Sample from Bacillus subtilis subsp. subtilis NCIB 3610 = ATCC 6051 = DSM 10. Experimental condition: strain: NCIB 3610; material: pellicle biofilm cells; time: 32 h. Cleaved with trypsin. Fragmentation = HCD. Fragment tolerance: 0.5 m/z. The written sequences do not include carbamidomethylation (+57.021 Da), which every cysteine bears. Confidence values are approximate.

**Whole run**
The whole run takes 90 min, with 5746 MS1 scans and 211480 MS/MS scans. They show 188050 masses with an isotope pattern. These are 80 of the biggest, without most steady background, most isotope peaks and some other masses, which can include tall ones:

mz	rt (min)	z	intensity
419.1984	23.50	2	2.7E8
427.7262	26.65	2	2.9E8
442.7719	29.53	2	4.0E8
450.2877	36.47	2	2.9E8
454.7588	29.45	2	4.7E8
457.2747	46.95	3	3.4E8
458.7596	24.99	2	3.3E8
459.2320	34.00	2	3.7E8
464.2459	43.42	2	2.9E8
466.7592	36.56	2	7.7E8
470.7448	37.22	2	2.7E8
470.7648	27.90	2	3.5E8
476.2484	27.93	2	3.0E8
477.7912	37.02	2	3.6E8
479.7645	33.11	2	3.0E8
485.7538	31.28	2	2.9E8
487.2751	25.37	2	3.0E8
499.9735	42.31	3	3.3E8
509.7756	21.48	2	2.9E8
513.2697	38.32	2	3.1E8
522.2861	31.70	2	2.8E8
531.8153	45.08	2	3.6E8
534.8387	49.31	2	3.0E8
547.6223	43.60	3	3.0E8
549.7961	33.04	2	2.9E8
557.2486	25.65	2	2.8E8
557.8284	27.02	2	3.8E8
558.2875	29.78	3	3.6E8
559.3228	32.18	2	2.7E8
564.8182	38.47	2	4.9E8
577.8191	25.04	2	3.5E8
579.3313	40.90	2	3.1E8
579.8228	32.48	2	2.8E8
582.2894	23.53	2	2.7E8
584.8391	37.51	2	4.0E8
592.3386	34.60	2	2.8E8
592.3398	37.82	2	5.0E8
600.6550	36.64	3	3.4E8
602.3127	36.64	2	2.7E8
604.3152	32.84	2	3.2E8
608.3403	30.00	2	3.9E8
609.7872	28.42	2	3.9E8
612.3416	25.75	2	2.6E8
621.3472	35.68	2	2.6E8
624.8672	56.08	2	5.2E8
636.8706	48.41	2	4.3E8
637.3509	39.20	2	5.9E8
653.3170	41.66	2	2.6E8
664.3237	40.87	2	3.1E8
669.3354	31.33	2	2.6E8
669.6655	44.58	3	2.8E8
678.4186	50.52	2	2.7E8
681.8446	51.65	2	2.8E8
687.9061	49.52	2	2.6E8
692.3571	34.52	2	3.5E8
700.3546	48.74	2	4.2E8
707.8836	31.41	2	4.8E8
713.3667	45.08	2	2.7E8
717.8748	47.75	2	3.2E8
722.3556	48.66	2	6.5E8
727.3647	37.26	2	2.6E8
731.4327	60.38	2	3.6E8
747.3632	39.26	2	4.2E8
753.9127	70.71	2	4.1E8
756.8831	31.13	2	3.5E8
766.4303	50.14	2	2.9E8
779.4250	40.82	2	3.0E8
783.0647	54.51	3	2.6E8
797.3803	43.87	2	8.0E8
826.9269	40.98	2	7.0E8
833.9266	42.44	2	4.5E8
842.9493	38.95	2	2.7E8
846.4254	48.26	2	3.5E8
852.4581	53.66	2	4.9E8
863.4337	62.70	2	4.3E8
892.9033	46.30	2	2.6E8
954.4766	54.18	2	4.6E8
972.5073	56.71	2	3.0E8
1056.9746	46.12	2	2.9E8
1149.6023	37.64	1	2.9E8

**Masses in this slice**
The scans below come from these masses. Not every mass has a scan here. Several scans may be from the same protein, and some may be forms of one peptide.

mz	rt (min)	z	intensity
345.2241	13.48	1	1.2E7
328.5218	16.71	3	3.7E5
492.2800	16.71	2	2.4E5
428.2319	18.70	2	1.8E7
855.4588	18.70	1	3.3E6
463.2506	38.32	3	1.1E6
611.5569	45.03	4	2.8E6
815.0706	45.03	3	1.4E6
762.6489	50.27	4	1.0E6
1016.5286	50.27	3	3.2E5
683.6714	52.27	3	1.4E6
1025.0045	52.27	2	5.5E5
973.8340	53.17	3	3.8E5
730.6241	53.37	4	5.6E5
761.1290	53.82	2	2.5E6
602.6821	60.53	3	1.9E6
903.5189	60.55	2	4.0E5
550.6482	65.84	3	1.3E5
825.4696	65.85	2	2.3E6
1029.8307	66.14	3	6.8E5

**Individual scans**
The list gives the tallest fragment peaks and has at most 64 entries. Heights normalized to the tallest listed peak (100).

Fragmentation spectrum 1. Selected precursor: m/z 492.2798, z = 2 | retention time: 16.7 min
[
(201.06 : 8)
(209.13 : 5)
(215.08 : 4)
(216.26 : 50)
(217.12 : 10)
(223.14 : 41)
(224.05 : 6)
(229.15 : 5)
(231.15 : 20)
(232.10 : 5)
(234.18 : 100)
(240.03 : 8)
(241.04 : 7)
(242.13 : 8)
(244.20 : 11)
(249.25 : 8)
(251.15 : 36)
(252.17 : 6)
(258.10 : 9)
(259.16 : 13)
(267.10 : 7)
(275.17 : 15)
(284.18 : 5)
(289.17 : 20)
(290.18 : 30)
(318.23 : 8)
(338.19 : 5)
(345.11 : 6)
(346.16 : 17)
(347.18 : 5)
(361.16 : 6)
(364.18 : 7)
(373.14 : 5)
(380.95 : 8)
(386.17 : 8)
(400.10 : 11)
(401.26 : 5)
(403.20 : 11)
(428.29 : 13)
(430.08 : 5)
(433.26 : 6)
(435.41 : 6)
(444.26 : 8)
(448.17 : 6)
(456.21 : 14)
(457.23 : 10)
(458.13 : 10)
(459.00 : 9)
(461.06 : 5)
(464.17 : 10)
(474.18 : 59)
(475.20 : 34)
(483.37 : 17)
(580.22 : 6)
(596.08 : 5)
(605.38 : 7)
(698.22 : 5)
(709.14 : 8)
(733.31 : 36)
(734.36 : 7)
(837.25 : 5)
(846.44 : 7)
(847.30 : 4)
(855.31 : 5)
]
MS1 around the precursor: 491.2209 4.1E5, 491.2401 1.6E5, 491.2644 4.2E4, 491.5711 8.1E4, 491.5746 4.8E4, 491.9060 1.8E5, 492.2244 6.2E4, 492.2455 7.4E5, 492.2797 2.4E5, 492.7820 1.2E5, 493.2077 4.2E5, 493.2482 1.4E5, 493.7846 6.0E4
Peaks accounted for: {"275.17": "y2+", "733.31": "y6+", "846.44": "y7+", "251.15": "b2+", "338.19": "b3+", "580.22": "b5+", "709.14": "b6+", "386.17": "y3-H2O+", "433.26": "b4-H2O+", "223.14": "a2+", "258.10": "y2-NH3+ or y4-H2O++", "483.37": "p-H2O++", "734.36": "y6+ isotope", "847.30": "y7+ isotope"}
Putative peptide: HISIEEKK (confidence 0.99)

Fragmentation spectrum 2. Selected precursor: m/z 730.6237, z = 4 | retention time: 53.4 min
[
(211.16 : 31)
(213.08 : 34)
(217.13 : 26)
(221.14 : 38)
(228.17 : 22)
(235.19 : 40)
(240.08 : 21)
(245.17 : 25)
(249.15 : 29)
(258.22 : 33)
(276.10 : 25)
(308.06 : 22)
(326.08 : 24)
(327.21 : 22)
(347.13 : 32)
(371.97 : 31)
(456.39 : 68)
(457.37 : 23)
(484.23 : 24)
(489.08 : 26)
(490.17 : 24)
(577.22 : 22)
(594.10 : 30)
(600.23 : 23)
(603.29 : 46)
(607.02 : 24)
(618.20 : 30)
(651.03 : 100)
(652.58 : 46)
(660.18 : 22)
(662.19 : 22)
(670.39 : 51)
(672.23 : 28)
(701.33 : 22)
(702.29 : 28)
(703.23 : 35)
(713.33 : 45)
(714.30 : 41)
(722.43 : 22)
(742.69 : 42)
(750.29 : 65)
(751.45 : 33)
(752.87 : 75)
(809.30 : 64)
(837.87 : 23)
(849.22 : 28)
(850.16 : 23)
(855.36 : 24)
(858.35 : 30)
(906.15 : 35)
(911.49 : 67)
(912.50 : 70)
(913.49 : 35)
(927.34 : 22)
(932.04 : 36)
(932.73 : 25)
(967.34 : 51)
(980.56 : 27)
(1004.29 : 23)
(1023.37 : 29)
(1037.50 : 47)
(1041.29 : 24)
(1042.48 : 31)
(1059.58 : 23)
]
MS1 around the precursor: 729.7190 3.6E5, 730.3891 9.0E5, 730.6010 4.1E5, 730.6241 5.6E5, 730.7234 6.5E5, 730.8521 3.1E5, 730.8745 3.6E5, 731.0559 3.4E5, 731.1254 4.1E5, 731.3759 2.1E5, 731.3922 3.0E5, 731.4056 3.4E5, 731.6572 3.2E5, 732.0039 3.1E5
Peaks accounted for: {"276.10": "y2+", "347.13": "y3+", "1042.48": "y9+", "607.02": "y11++", "752.87": "y13++", "809.30": "y14++", "235.19": "b2+", "927.34": "b8+", "1041.29": "b9+", "652.58": "b11++", "217.13": "b2-H2O+", "670.39": "y6+ or b6+"}
Putative peptide: HPNSFSWANYVLYQGIDEKPLIAEK (confidence 0.99)

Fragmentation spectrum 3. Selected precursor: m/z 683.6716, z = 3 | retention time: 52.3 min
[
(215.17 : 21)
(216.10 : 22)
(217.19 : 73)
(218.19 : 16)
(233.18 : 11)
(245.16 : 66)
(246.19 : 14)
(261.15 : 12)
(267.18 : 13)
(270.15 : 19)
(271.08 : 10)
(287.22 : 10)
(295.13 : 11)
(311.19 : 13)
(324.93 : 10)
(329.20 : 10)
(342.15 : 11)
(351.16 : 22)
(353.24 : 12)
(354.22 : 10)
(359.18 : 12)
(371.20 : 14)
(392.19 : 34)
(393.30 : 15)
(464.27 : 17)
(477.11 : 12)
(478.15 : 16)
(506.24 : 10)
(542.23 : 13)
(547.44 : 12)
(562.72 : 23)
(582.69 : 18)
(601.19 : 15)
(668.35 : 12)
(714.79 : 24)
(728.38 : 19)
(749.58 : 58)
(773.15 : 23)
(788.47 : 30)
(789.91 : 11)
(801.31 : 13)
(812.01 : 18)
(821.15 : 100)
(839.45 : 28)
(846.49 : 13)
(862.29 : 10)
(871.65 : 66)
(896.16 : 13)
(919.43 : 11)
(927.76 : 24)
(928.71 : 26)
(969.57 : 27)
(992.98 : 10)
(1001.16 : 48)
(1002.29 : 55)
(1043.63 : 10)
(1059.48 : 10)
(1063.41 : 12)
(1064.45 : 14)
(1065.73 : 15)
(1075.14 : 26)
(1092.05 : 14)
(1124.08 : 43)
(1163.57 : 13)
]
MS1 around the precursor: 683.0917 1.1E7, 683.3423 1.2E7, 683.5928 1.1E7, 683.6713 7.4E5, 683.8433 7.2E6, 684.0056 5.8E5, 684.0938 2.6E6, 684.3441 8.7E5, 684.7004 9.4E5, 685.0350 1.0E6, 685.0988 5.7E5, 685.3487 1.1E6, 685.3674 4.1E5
Peaks accounted for: {"839.45": "y6+", "1002.29": "y7+", "1059.48": "y8+", "773.15": "y13++", "846.49": "y14++", "245.16": "b2+", "217.19": "a2+"}
Putative peptide: EDLFGDALEGYYIRPYK (confidence 0.90)

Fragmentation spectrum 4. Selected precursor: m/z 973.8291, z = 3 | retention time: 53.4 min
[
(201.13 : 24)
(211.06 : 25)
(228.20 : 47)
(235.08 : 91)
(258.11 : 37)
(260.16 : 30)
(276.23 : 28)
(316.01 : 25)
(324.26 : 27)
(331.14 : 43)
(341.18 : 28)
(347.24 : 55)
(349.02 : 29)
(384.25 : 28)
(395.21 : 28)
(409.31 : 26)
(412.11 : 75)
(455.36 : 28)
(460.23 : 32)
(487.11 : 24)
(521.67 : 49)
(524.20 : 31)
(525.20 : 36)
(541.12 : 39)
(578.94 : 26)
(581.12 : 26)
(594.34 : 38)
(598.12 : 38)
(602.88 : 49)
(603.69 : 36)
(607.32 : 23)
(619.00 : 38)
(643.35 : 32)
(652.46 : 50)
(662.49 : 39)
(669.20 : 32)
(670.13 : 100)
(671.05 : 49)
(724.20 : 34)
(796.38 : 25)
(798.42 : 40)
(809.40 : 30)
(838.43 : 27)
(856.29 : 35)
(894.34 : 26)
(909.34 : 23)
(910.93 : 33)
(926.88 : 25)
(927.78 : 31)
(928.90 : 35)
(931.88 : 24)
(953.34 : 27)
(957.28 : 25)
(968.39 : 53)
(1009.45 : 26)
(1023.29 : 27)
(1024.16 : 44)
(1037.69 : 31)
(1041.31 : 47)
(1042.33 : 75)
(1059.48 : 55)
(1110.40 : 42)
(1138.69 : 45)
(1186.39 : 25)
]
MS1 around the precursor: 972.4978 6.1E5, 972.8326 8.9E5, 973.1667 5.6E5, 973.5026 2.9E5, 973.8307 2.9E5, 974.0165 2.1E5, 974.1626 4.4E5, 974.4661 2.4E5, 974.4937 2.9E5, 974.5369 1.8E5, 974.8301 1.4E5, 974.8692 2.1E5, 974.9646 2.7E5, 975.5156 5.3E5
The same neutral mass as scan 2, at another charge and at about the same time. The peaks in common include scan 2's b2+, b9+, b11++, y2+, y3+, y9+ and y14++.
Peaks accounted for: {"276.23": "y2+", "347.24": "y3+", "460.23": "y4+", "798.42": "y7+", "1042.33": "y9+", "809.40": "y14++", "235.08": "b2+", "349.02": "b3+", "856.29": "b7+", "1041.31": "b9+", "602.88": "b10++", "652.46": "b11++", "1023.29": "b9-H2O+", "1186.39": "b10-H2O+", "670.13": "b6+ or y6+", "909.34": "b8-H2O+ or y8-H2O+"}
Putative peptide: HPNSFSWANYVLYQGIDEKPLIAEK (confidence 0.99)

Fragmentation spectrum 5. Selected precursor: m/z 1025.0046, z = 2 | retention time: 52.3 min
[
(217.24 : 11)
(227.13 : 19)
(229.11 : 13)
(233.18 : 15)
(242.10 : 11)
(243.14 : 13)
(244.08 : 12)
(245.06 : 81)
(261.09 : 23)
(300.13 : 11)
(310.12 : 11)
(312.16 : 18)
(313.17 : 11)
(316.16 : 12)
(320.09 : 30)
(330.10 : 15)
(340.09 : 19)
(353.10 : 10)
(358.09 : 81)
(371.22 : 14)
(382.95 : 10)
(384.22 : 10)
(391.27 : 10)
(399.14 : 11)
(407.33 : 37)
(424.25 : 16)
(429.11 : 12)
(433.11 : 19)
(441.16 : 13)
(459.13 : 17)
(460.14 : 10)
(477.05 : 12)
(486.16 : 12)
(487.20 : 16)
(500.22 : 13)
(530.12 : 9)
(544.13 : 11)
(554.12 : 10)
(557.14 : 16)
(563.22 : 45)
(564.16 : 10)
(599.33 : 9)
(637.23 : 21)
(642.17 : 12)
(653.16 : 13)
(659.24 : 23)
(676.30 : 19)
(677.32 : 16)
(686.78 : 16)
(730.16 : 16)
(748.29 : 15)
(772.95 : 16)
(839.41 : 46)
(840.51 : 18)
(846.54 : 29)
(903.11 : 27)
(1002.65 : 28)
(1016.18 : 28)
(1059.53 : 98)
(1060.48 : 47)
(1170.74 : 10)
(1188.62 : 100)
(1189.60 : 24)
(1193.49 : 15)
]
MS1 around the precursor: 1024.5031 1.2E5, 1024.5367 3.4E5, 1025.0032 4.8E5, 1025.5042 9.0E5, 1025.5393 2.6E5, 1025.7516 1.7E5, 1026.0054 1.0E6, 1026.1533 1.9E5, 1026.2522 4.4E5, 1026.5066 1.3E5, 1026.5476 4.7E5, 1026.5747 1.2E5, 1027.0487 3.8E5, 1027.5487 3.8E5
The same neutral mass as scan 3, in a different charge state and at about the same time. Shared peaks include that scan's b2+, y6+, y7+, y8+, y13++ and y14++.
Peaks accounted for: {"310.12": "y2+", "407.33": "y3+", "563.22": "y4+", "676.30": "y5+", "839.41": "y6+", "1002.65": "y7+", "1059.53": "y8+", "1188.62": "y9+", "772.95": "y13++", "846.54": "y14++", "903.11": "y15++", "245.06": "b2+", "358.09": "b3+", "748.29": "b7+", "227.13": "b2-H2O+", "340.09": "b3-H2O+", "487.20": "b4-H2O+", "544.13": "b5-H2O+", "659.24": "b6-H2O+", "330.10": "a3+", "1016.18": "p-H2O++", "564.16": "y4+ isotope", "840.51": "y6+ isotope", "1060.48": "y8+ isotope", "1189.60": "y9+ isotope"}
Putative peptide: EDLFGDALEGYYIRPYK (confidence 0.99)

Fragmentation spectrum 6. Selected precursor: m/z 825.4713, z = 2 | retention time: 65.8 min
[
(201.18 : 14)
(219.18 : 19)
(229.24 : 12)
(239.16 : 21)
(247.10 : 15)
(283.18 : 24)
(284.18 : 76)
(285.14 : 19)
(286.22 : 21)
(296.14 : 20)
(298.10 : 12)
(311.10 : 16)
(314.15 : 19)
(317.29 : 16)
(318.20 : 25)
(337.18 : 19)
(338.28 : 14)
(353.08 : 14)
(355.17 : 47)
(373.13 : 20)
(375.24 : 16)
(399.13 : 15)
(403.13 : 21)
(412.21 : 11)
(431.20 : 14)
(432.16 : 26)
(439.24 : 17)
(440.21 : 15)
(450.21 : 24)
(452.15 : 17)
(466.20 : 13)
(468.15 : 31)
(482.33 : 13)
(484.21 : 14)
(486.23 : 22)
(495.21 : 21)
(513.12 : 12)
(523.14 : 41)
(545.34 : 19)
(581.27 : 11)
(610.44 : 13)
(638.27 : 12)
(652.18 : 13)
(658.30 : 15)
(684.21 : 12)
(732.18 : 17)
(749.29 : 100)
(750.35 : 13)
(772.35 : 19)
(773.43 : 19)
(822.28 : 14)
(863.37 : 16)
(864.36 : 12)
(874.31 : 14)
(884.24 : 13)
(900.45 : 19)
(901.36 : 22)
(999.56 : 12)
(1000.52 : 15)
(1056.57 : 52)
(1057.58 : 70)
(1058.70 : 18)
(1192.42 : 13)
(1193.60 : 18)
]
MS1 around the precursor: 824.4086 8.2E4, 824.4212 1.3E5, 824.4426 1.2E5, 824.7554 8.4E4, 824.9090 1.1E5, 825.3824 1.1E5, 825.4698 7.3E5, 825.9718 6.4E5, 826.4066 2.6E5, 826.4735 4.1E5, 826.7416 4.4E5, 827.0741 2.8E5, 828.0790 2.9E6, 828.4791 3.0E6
Peaks accounted for: {"317.29": "y3+", "432.16": "y4+", "545.34": "y5+", "658.30": "y6+", "772.35": "y7+", "900.45": "y8+", "999.56": "y9+", "1056.57": "y10+", "610.44": "y11++", "284.18": "b3+", "431.20": "b4+", "403.13": "a4+"}
Putative peptide: IAVFYGVQNLLDGLK (confidence 0.99)

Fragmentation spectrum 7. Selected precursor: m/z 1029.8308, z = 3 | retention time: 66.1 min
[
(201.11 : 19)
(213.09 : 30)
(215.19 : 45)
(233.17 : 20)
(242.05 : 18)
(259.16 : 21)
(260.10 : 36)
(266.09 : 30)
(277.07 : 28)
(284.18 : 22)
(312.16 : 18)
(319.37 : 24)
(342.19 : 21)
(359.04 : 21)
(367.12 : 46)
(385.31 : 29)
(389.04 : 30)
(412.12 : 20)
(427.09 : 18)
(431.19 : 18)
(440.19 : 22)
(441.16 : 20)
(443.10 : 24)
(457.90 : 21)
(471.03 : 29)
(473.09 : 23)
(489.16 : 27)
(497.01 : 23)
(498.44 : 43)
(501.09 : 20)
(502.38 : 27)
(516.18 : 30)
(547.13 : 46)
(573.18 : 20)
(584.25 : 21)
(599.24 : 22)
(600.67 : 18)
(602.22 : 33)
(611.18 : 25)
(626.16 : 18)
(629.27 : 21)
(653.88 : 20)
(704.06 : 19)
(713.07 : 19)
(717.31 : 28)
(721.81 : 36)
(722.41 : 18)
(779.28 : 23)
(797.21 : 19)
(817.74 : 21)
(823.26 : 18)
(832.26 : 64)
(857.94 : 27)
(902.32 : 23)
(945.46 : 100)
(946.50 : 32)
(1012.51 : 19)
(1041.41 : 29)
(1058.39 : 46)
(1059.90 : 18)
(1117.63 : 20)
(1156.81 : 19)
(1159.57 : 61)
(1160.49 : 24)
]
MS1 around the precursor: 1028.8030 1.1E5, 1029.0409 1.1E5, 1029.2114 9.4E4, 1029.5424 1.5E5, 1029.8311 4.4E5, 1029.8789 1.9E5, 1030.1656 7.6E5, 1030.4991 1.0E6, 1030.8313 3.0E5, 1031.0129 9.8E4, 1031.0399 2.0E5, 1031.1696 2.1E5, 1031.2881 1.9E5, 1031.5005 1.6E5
Peaks accounted for: {"260.10": "y2+", "489.16": "y4+", "602.22": "y5+", "717.31": "y6+", "832.26": "y7+", "945.46": "y8+", "1058.39": "y9+", "1159.57": "y10+", "721.81": "y13++", "1117.63": "y20++", "547.13": "b5+", "797.21": "b7+", "823.26": "b15++", "242.05": "y2-H2O+", "584.25": "y5-H2O+", "1041.41": "y9-NH3+", "946.50": "y8+ isotope", "1160.49": "y10+ isotope"}
Putative peptide: DGFNLSYGYIGEEEAPSVTILDDINDLK (confidence 0.90)

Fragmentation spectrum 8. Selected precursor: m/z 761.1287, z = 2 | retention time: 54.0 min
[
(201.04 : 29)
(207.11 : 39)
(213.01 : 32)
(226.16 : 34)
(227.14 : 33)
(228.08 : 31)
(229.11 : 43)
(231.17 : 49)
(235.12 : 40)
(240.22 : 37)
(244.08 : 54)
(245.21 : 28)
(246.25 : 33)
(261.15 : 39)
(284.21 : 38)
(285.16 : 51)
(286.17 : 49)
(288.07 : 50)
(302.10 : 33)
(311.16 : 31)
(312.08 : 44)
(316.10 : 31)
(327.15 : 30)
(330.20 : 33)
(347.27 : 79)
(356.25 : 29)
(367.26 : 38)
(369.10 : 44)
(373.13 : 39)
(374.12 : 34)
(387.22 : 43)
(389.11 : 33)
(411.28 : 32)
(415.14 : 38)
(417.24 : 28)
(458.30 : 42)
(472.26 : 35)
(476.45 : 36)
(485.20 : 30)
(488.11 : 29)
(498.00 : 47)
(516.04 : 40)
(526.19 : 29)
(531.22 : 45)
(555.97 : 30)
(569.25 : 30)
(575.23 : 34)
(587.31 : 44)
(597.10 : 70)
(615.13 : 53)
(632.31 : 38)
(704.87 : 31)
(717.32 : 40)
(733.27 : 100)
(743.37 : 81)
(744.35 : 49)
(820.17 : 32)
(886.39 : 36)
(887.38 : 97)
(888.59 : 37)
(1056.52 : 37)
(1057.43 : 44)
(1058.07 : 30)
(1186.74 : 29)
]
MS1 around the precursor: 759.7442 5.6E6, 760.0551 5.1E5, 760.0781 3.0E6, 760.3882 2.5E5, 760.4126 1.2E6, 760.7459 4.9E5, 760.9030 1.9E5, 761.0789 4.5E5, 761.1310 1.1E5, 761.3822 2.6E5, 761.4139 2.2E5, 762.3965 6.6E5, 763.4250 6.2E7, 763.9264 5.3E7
Peaks accounted for: no assignments
Putative peptide: none found

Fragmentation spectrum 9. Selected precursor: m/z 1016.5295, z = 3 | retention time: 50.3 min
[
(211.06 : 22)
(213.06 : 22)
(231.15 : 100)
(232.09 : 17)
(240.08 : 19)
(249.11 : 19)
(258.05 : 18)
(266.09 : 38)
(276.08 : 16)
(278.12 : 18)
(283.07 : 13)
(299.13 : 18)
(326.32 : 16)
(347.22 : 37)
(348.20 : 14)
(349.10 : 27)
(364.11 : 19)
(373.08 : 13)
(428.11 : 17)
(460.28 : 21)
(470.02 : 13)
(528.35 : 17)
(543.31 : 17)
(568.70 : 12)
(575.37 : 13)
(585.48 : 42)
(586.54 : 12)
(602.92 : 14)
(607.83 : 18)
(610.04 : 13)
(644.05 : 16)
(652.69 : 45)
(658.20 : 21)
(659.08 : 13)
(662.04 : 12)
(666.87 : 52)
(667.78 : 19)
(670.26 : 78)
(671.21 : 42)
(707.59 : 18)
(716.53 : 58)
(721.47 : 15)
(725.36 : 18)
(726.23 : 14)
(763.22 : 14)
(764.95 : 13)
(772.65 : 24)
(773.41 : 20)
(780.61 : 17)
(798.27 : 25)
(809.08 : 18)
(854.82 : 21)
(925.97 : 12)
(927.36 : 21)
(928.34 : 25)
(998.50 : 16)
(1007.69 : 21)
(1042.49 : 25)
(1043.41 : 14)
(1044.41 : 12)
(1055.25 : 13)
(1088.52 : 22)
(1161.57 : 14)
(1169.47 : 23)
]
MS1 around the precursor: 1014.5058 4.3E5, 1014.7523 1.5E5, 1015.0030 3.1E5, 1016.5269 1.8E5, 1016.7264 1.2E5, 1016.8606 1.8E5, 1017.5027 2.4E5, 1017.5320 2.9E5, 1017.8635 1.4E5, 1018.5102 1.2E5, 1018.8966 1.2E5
Relative to scan 2, this peptide measures about 128.10 Da heavier. The peaks in common include that scan's y2+, y3+, y9+ and y14++. Shifted by that mass, divided by the ion's charge: that scan's b8+ to 1055.25 (b9+ here), b9+ to 1169.47 (b10+ here), b11++ to 716.53 (b12++ here).
Peaks accounted for: {"276.08": "y2+", "347.22": "y3+", "460.28": "y4+", "670.26": "y6+", "927.36": "y8+", "1042.49": "y9+", "809.08": "y14++", "928.34": "y24+++", "266.09": "b2+", "1055.25": "b9+", "528.35": "b9++", "1169.47": "b10+", "585.48": "b10++", "666.87": "b11++", "716.53": "b12++", "854.82": "b14++", "258.05": "y2-H2O+", "249.11": "b2-NH3+", "798.27": "b7+ or y7+", "671.21": "y6+ isotope", "1043.41": "y9+ isotope"}
Putative peptide: KHPNSFSWANYVLYQGIDEKPLIAEK (confidence 0.99)

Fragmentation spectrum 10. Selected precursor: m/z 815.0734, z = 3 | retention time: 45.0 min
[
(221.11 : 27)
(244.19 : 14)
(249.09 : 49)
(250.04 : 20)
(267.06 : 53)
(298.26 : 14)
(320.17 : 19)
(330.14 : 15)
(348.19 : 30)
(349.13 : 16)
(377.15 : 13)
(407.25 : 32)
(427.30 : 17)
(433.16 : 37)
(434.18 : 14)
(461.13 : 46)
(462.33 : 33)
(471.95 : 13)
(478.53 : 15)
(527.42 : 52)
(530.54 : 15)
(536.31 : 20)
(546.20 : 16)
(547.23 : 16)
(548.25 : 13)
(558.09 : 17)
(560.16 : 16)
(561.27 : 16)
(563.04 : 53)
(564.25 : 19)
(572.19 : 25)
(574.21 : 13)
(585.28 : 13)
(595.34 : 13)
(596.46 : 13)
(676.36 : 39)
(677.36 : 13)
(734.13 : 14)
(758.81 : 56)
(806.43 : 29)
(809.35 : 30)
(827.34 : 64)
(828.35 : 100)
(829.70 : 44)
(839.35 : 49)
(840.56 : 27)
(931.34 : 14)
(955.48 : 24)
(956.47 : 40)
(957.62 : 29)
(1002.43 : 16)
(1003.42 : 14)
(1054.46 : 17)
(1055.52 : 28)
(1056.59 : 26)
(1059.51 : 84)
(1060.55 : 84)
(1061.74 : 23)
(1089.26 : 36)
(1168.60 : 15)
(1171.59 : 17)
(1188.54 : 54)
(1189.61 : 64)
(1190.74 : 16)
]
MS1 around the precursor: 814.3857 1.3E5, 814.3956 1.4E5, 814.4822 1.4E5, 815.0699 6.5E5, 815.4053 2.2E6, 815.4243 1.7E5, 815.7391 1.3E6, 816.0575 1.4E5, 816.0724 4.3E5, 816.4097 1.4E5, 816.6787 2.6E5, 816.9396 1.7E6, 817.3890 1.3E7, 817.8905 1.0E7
Against scan 5, the neutral mass is about 394.20 Da heavier. The peaks in common include scan 5's y3+, y5+, y6+, y7+, y8+ and y9+.
Peaks accounted for: {"407.25": "y3+", "676.36": "y5+", "839.35": "y6+", "1002.43": "y7+", "1059.51": "y8+", "1188.54": "y9+", "1089.26": "y18++", "267.06": "b2+", "320.17": "b5++", "956.47": "b8+", "536.31": "b9++", "572.19": "b10++", "249.09": "b2-H2O+", "1054.46": "b9-NH3+", "377.15": "b3-H2O+ or b6++", "809.35": "p-H2O+++", "677.36": "y5+ isotope", "957.62": "b8+ isotope"}
Putative peptide: EHKEDLFGDALEGYYIRPYK (confidence 0.99)

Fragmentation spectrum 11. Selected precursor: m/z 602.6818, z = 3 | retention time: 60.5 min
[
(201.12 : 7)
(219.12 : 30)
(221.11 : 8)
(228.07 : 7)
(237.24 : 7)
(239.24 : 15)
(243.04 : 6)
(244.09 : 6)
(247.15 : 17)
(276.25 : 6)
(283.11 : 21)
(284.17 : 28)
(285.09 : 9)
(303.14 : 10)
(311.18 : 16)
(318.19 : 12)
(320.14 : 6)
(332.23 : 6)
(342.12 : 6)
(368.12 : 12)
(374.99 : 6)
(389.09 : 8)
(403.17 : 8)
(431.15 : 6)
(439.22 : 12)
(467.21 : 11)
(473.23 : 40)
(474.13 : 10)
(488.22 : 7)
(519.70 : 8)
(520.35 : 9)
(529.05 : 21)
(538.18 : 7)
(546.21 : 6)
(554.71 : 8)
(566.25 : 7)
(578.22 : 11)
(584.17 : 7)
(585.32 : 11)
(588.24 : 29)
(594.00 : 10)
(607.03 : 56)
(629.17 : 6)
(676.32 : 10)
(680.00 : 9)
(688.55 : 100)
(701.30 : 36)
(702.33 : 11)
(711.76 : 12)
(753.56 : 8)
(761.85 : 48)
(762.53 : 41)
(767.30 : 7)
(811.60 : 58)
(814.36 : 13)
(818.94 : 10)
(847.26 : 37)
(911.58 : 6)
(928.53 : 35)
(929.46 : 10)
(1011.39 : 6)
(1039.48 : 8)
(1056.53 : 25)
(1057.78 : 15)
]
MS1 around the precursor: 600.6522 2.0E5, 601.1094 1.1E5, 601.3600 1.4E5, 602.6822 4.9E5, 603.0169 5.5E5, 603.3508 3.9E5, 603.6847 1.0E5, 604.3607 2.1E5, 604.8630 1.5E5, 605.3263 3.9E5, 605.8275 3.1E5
Compared with scan 6, this peptide measures about 156.10 Da heavier. Shared peaks include that scan's b3+ and b4+. Shifted by that mass: scan 6's y3+ to 473.23 (y4+ here), y4+ to 588.24 (y5+ here), y5+ to 701.30 (y6+ here), y6+ to 814.36 (y7+ here), y7+ to 928.53 (y8+ here).
Peaks accounted for: {"303.14": "y2+", "473.23": "y4+", "237.24": "y4++", "588.24": "y5+", "701.30": "y6+", "814.36": "y7+", "928.53": "y8+", "1056.53": "y9+", "529.05": "y9++", "578.22": "y10++", "607.03": "y11++", "688.55": "y12++", "761.85": "y13++", "811.60": "y14++", "847.26": "y15++", "284.17": "b3+", "431.15": "b4+", "1039.48": "y9-NH3+", "519.70": "y9-H2O++", "403.17": "a4+", "566.25": "a5+", "474.13": "y4+ isotope", "702.33": "y6+ isotope", "929.46": "y8+ isotope"}
Putative peptide: IAVFYGVQNLLDGLKR (confidence 0.99)

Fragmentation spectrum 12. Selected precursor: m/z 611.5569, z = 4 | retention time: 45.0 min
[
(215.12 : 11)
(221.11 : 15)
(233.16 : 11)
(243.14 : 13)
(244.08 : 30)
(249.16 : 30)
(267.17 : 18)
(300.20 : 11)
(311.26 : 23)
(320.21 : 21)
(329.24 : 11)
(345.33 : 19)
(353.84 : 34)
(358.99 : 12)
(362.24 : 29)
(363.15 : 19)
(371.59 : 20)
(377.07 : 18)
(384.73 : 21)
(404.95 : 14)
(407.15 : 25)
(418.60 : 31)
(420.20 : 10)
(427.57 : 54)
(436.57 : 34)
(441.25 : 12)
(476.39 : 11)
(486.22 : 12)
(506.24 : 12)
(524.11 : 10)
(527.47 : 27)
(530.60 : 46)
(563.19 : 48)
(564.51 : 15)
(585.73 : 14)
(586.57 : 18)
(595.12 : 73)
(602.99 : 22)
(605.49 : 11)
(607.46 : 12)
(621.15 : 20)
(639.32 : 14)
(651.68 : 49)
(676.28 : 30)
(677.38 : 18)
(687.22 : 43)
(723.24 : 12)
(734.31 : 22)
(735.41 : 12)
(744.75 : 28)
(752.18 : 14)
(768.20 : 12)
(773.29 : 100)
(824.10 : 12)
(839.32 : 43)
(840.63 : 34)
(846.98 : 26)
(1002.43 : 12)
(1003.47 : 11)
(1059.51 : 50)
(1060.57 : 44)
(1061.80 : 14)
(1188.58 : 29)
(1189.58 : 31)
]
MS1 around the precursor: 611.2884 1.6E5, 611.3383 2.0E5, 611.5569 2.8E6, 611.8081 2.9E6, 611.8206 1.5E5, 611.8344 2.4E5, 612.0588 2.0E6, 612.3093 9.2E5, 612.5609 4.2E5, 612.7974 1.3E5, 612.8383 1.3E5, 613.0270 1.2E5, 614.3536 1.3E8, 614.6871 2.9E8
The same neutral mass as scan 10, in a different charge state and at about the same time. Recurring here: scan 10's b2+, b5++, y3+, y5+, y6+, y7+, y8+ and y9+.
Peaks accounted for: {"407.15": "y3+", "563.19": "y4+", "676.28": "y5+", "839.32": "y6+", "420.20": "y6++", "1002.43": "y7+", "1059.51": "y8+", "1188.58": "y9+", "651.68": "y10++", "687.22": "y11++", "744.75": "y12++", "773.29": "y13++", "267.17": "b2+", "524.11": "b4+", "639.32": "b5+", "320.21": "b5++", "752.18": "b6+", "506.24": "b4-H2O+", "621.15": "b5-H2O+", "734.31": "b6-H2O+", "377.07": "b3-H2O+ or b6++", "735.41": "b6-H2O+ isotope"}
Putative peptide: EHKEDLFGDALEGYYIRPYK (confidence 0.99)

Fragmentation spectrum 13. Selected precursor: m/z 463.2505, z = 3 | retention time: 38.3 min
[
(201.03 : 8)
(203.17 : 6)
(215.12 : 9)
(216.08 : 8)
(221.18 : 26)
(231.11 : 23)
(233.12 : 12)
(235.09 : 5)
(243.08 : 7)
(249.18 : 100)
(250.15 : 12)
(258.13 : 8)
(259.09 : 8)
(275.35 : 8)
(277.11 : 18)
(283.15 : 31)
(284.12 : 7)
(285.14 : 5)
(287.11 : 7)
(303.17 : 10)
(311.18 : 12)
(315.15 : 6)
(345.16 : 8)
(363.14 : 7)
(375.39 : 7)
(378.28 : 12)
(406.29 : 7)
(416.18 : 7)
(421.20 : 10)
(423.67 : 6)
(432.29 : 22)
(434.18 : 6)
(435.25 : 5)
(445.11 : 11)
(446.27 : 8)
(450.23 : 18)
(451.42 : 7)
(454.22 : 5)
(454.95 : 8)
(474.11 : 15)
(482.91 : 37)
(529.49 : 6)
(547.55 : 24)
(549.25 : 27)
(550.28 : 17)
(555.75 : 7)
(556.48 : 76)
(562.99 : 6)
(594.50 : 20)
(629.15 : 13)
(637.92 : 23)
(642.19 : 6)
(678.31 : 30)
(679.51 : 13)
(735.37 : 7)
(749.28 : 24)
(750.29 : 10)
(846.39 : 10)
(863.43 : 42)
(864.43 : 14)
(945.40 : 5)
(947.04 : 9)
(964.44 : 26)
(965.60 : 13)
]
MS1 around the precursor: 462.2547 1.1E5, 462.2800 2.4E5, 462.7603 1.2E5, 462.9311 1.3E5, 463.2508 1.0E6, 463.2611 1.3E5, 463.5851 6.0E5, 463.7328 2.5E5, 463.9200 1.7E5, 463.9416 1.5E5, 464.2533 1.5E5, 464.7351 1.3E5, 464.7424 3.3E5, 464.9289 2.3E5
Peaks accounted for: {"303.17": "y2+", "450.23": "y3+", "549.25": "y4+", "678.31": "y5+", "749.28": "y6+", "375.39": "y6++", "863.43": "y7+", "964.44": "y8+", "482.91": "y8++", "556.48": "y9++", "637.92": "y10++", "277.11": "b2+", "846.39": "y7-NH3+", "311.18": "b5-H2O++", "249.18": "a2+", "432.29": "y7++ or y3-H2O+", "451.42": "y3+ isotope", "679.51": "y5+ isotope", "750.29": "y6+ isotope", "864.43": "y7+ isotope", "965.60": "y8+ isotope"}
Putative peptide: LYFTNAEVFRK (confidence 0.99)

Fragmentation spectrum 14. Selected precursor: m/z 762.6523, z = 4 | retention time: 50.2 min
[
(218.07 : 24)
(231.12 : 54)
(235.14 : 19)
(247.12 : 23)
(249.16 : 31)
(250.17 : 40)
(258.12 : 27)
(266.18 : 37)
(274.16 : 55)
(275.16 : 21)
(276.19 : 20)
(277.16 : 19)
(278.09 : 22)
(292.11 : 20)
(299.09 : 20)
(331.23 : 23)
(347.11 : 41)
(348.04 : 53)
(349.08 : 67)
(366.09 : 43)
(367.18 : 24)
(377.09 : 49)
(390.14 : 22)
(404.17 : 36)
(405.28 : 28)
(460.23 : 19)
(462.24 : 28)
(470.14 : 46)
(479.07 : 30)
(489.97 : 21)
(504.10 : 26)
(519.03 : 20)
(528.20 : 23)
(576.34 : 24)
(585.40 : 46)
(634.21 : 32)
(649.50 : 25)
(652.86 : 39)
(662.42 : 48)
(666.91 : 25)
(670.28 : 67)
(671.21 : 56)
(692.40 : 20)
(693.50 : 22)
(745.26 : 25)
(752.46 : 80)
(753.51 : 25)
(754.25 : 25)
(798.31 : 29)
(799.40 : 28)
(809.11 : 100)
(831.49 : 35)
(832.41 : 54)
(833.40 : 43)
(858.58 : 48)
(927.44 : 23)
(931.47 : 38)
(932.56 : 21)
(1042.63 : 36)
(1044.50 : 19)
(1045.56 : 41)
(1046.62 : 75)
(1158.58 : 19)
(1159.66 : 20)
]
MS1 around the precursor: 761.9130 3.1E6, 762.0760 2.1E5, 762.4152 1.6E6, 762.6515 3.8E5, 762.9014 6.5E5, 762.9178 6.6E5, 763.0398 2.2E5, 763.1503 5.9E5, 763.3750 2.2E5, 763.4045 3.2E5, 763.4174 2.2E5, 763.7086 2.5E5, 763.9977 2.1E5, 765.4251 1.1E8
Same neutral mass as scan 9, at another charge and at about the same time. The peaks in common include that scan's b10++, b11++, y3+, y4+, y6+, y8+, y9+ and y14++.
Peaks accounted for: {"347.11": "y3+", "460.23": "y4+", "670.28": "y6+", "927.44": "y8+", "1042.63": "y9+", "752.46": "y13++", "809.11": "y14++", "858.58": "y15++", "266.18": "b2+", "528.20": "b9++", "585.40": "b10++", "666.91": "b11++", "258.12": "y2-H2O+", "798.31": "b7+ or y7+"}
Putative peptide: KHPNSFSWANYVLYQGIDEKPLIAEK (confidence 0.90)

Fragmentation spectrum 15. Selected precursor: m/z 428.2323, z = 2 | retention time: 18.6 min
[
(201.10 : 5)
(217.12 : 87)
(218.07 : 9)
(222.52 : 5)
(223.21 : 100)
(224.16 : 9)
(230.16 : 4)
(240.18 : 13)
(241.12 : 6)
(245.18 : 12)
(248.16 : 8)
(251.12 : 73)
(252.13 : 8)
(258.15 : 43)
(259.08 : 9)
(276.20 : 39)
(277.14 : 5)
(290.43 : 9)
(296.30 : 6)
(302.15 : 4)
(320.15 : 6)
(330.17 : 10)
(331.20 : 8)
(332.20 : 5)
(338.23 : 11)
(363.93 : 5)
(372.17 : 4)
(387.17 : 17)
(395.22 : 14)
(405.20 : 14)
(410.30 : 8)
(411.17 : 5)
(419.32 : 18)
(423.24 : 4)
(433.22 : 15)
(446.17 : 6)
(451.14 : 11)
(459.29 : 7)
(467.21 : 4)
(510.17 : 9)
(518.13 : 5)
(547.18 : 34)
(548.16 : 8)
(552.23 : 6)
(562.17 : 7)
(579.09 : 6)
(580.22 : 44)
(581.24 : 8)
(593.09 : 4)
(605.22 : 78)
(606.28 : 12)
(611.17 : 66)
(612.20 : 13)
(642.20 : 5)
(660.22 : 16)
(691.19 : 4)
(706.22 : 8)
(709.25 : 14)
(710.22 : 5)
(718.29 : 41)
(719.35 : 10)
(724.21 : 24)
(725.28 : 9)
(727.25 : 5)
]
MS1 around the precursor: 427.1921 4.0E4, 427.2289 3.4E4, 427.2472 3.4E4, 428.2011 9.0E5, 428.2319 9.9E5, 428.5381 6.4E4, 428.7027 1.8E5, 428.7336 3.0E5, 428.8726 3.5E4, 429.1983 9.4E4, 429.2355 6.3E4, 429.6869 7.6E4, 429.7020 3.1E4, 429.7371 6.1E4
Against scan 1, the neutral mass is about 128.10 Da lighter. Shared peaks include that scan's b2+, b3+, b5+ and b6+. Moved by the same mass: that scan's y6+ to 605.22 (y5+ here), y7+ to 718.29 (y6+ here).
Peaks accounted for: {"276.20": "y2+", "405.20": "y3+", "518.13": "y4+", "605.22": "y5+", "718.29": "y6+", "251.12": "b2+", "338.23": "b3+", "451.14": "b4+", "580.22": "b5+", "709.25": "b6+", "320.15": "b3-H2O+", "433.22": "b4-H2O+", "562.17": "b5-H2O+", "691.19": "b6-H2O+", "223.21": "a2+", "552.23": "a5+", "419.32": "p-H2O++", "581.24": "b5+ isotope", "606.28": "y5+ isotope", "710.22": "b6+ isotope", "719.35": "y6+ isotope"}
Putative peptide: HISIEEK (confidence 0.95)

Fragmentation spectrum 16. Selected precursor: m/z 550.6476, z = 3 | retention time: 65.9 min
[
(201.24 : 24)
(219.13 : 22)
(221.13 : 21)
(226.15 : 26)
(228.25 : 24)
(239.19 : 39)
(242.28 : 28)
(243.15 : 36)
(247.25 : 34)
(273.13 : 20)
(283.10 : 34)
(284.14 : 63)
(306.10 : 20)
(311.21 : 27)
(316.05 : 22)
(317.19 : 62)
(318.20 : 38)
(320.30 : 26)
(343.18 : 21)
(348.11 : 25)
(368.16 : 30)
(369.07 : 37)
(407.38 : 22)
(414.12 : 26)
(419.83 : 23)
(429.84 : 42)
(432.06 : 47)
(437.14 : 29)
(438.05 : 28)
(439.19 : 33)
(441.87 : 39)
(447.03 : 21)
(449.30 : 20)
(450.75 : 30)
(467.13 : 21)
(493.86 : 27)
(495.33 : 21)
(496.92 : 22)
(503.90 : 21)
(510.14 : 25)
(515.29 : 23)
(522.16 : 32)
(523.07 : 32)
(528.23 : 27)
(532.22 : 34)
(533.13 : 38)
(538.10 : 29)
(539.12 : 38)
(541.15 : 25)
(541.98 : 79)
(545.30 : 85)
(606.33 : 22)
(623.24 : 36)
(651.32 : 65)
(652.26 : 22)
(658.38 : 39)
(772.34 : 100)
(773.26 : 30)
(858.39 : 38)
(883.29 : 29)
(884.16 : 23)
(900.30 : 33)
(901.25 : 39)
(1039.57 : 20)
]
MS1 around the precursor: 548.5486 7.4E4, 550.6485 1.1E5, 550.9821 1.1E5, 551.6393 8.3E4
The same neutral mass as scan 6, at another charge and at about the same time. The peaks in common include that scan's b3+, y3+, y4+, y5+, y6+ and y7+.
Peaks accounted for: {"317.19": "y3+", "432.06": "y4+", "545.30": "y5+", "273.13": "y5++", "658.38": "y6+", "772.34": "y7+", "450.75": "y8++", "284.14": "b3+", "651.32": "b6+", "496.92": "b9++", "528.23": "y5-NH3+", "1039.57": "y10-NH3+", "652.26": "b6+ isotope", "773.26": "y7+ isotope"}
Putative peptide: IAVFYGVQNLLDGLK (confidence 0.99)

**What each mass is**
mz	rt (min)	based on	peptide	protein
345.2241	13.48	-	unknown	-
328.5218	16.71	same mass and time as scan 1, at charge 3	HISIEEKK	zpaJ
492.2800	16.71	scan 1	HISIEEKK	zpaJ
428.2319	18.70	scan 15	HISIEEK	zpaJ
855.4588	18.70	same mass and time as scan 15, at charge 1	HISIEEK	zpaJ
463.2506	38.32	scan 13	LYFTNAEVFRK	zpaJ
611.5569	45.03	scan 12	EHKEDLFGDALEGYYIRPYK	zpaJ
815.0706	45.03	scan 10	EHKEDLFGDALEGYYIRPYK	zpaJ
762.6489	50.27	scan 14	KHPNSFSWANYVLYQGIDEKPLIAEK	zpaJ
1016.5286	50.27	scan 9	KHPNSFSWANYVLYQGIDEKPLIAEK	zpaJ
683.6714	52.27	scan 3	EDLFGDALEGYYIRPYK	zpaJ
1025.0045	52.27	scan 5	EDLFGDALEGYYIRPYK	zpaJ
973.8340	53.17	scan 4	HPNSFSWANYVLYQGIDEKPLIAEK	zpaJ
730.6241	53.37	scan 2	HPNSFSWANYVLYQGIDEKPLIAEK	zpaJ
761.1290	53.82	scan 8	unknown	-
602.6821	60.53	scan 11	IAVFYGVQNLLDGLKR	zpaJ
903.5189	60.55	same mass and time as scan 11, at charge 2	IAVFYGVQNLLDGLKR	zpaJ
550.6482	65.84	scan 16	IAVFYGVQNLLDGLK	zpaJ
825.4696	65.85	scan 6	IAVFYGVQNLLDGLK	zpaJ
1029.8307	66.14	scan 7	DGFNLSYGYIGEEEAPSVTILDDINDLK	zpaJ

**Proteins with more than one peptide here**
- Scans 1, 2, 3, 4, 5, 6, 7, 9, 10, 11, 12, 13, 14, 15 and 16: 10 peptides of Uncharacterized protein (zpaJ, S5DPU9). These scans cover residues 54-64, 68-87, 153-194 and 237-272 of its 272 residues.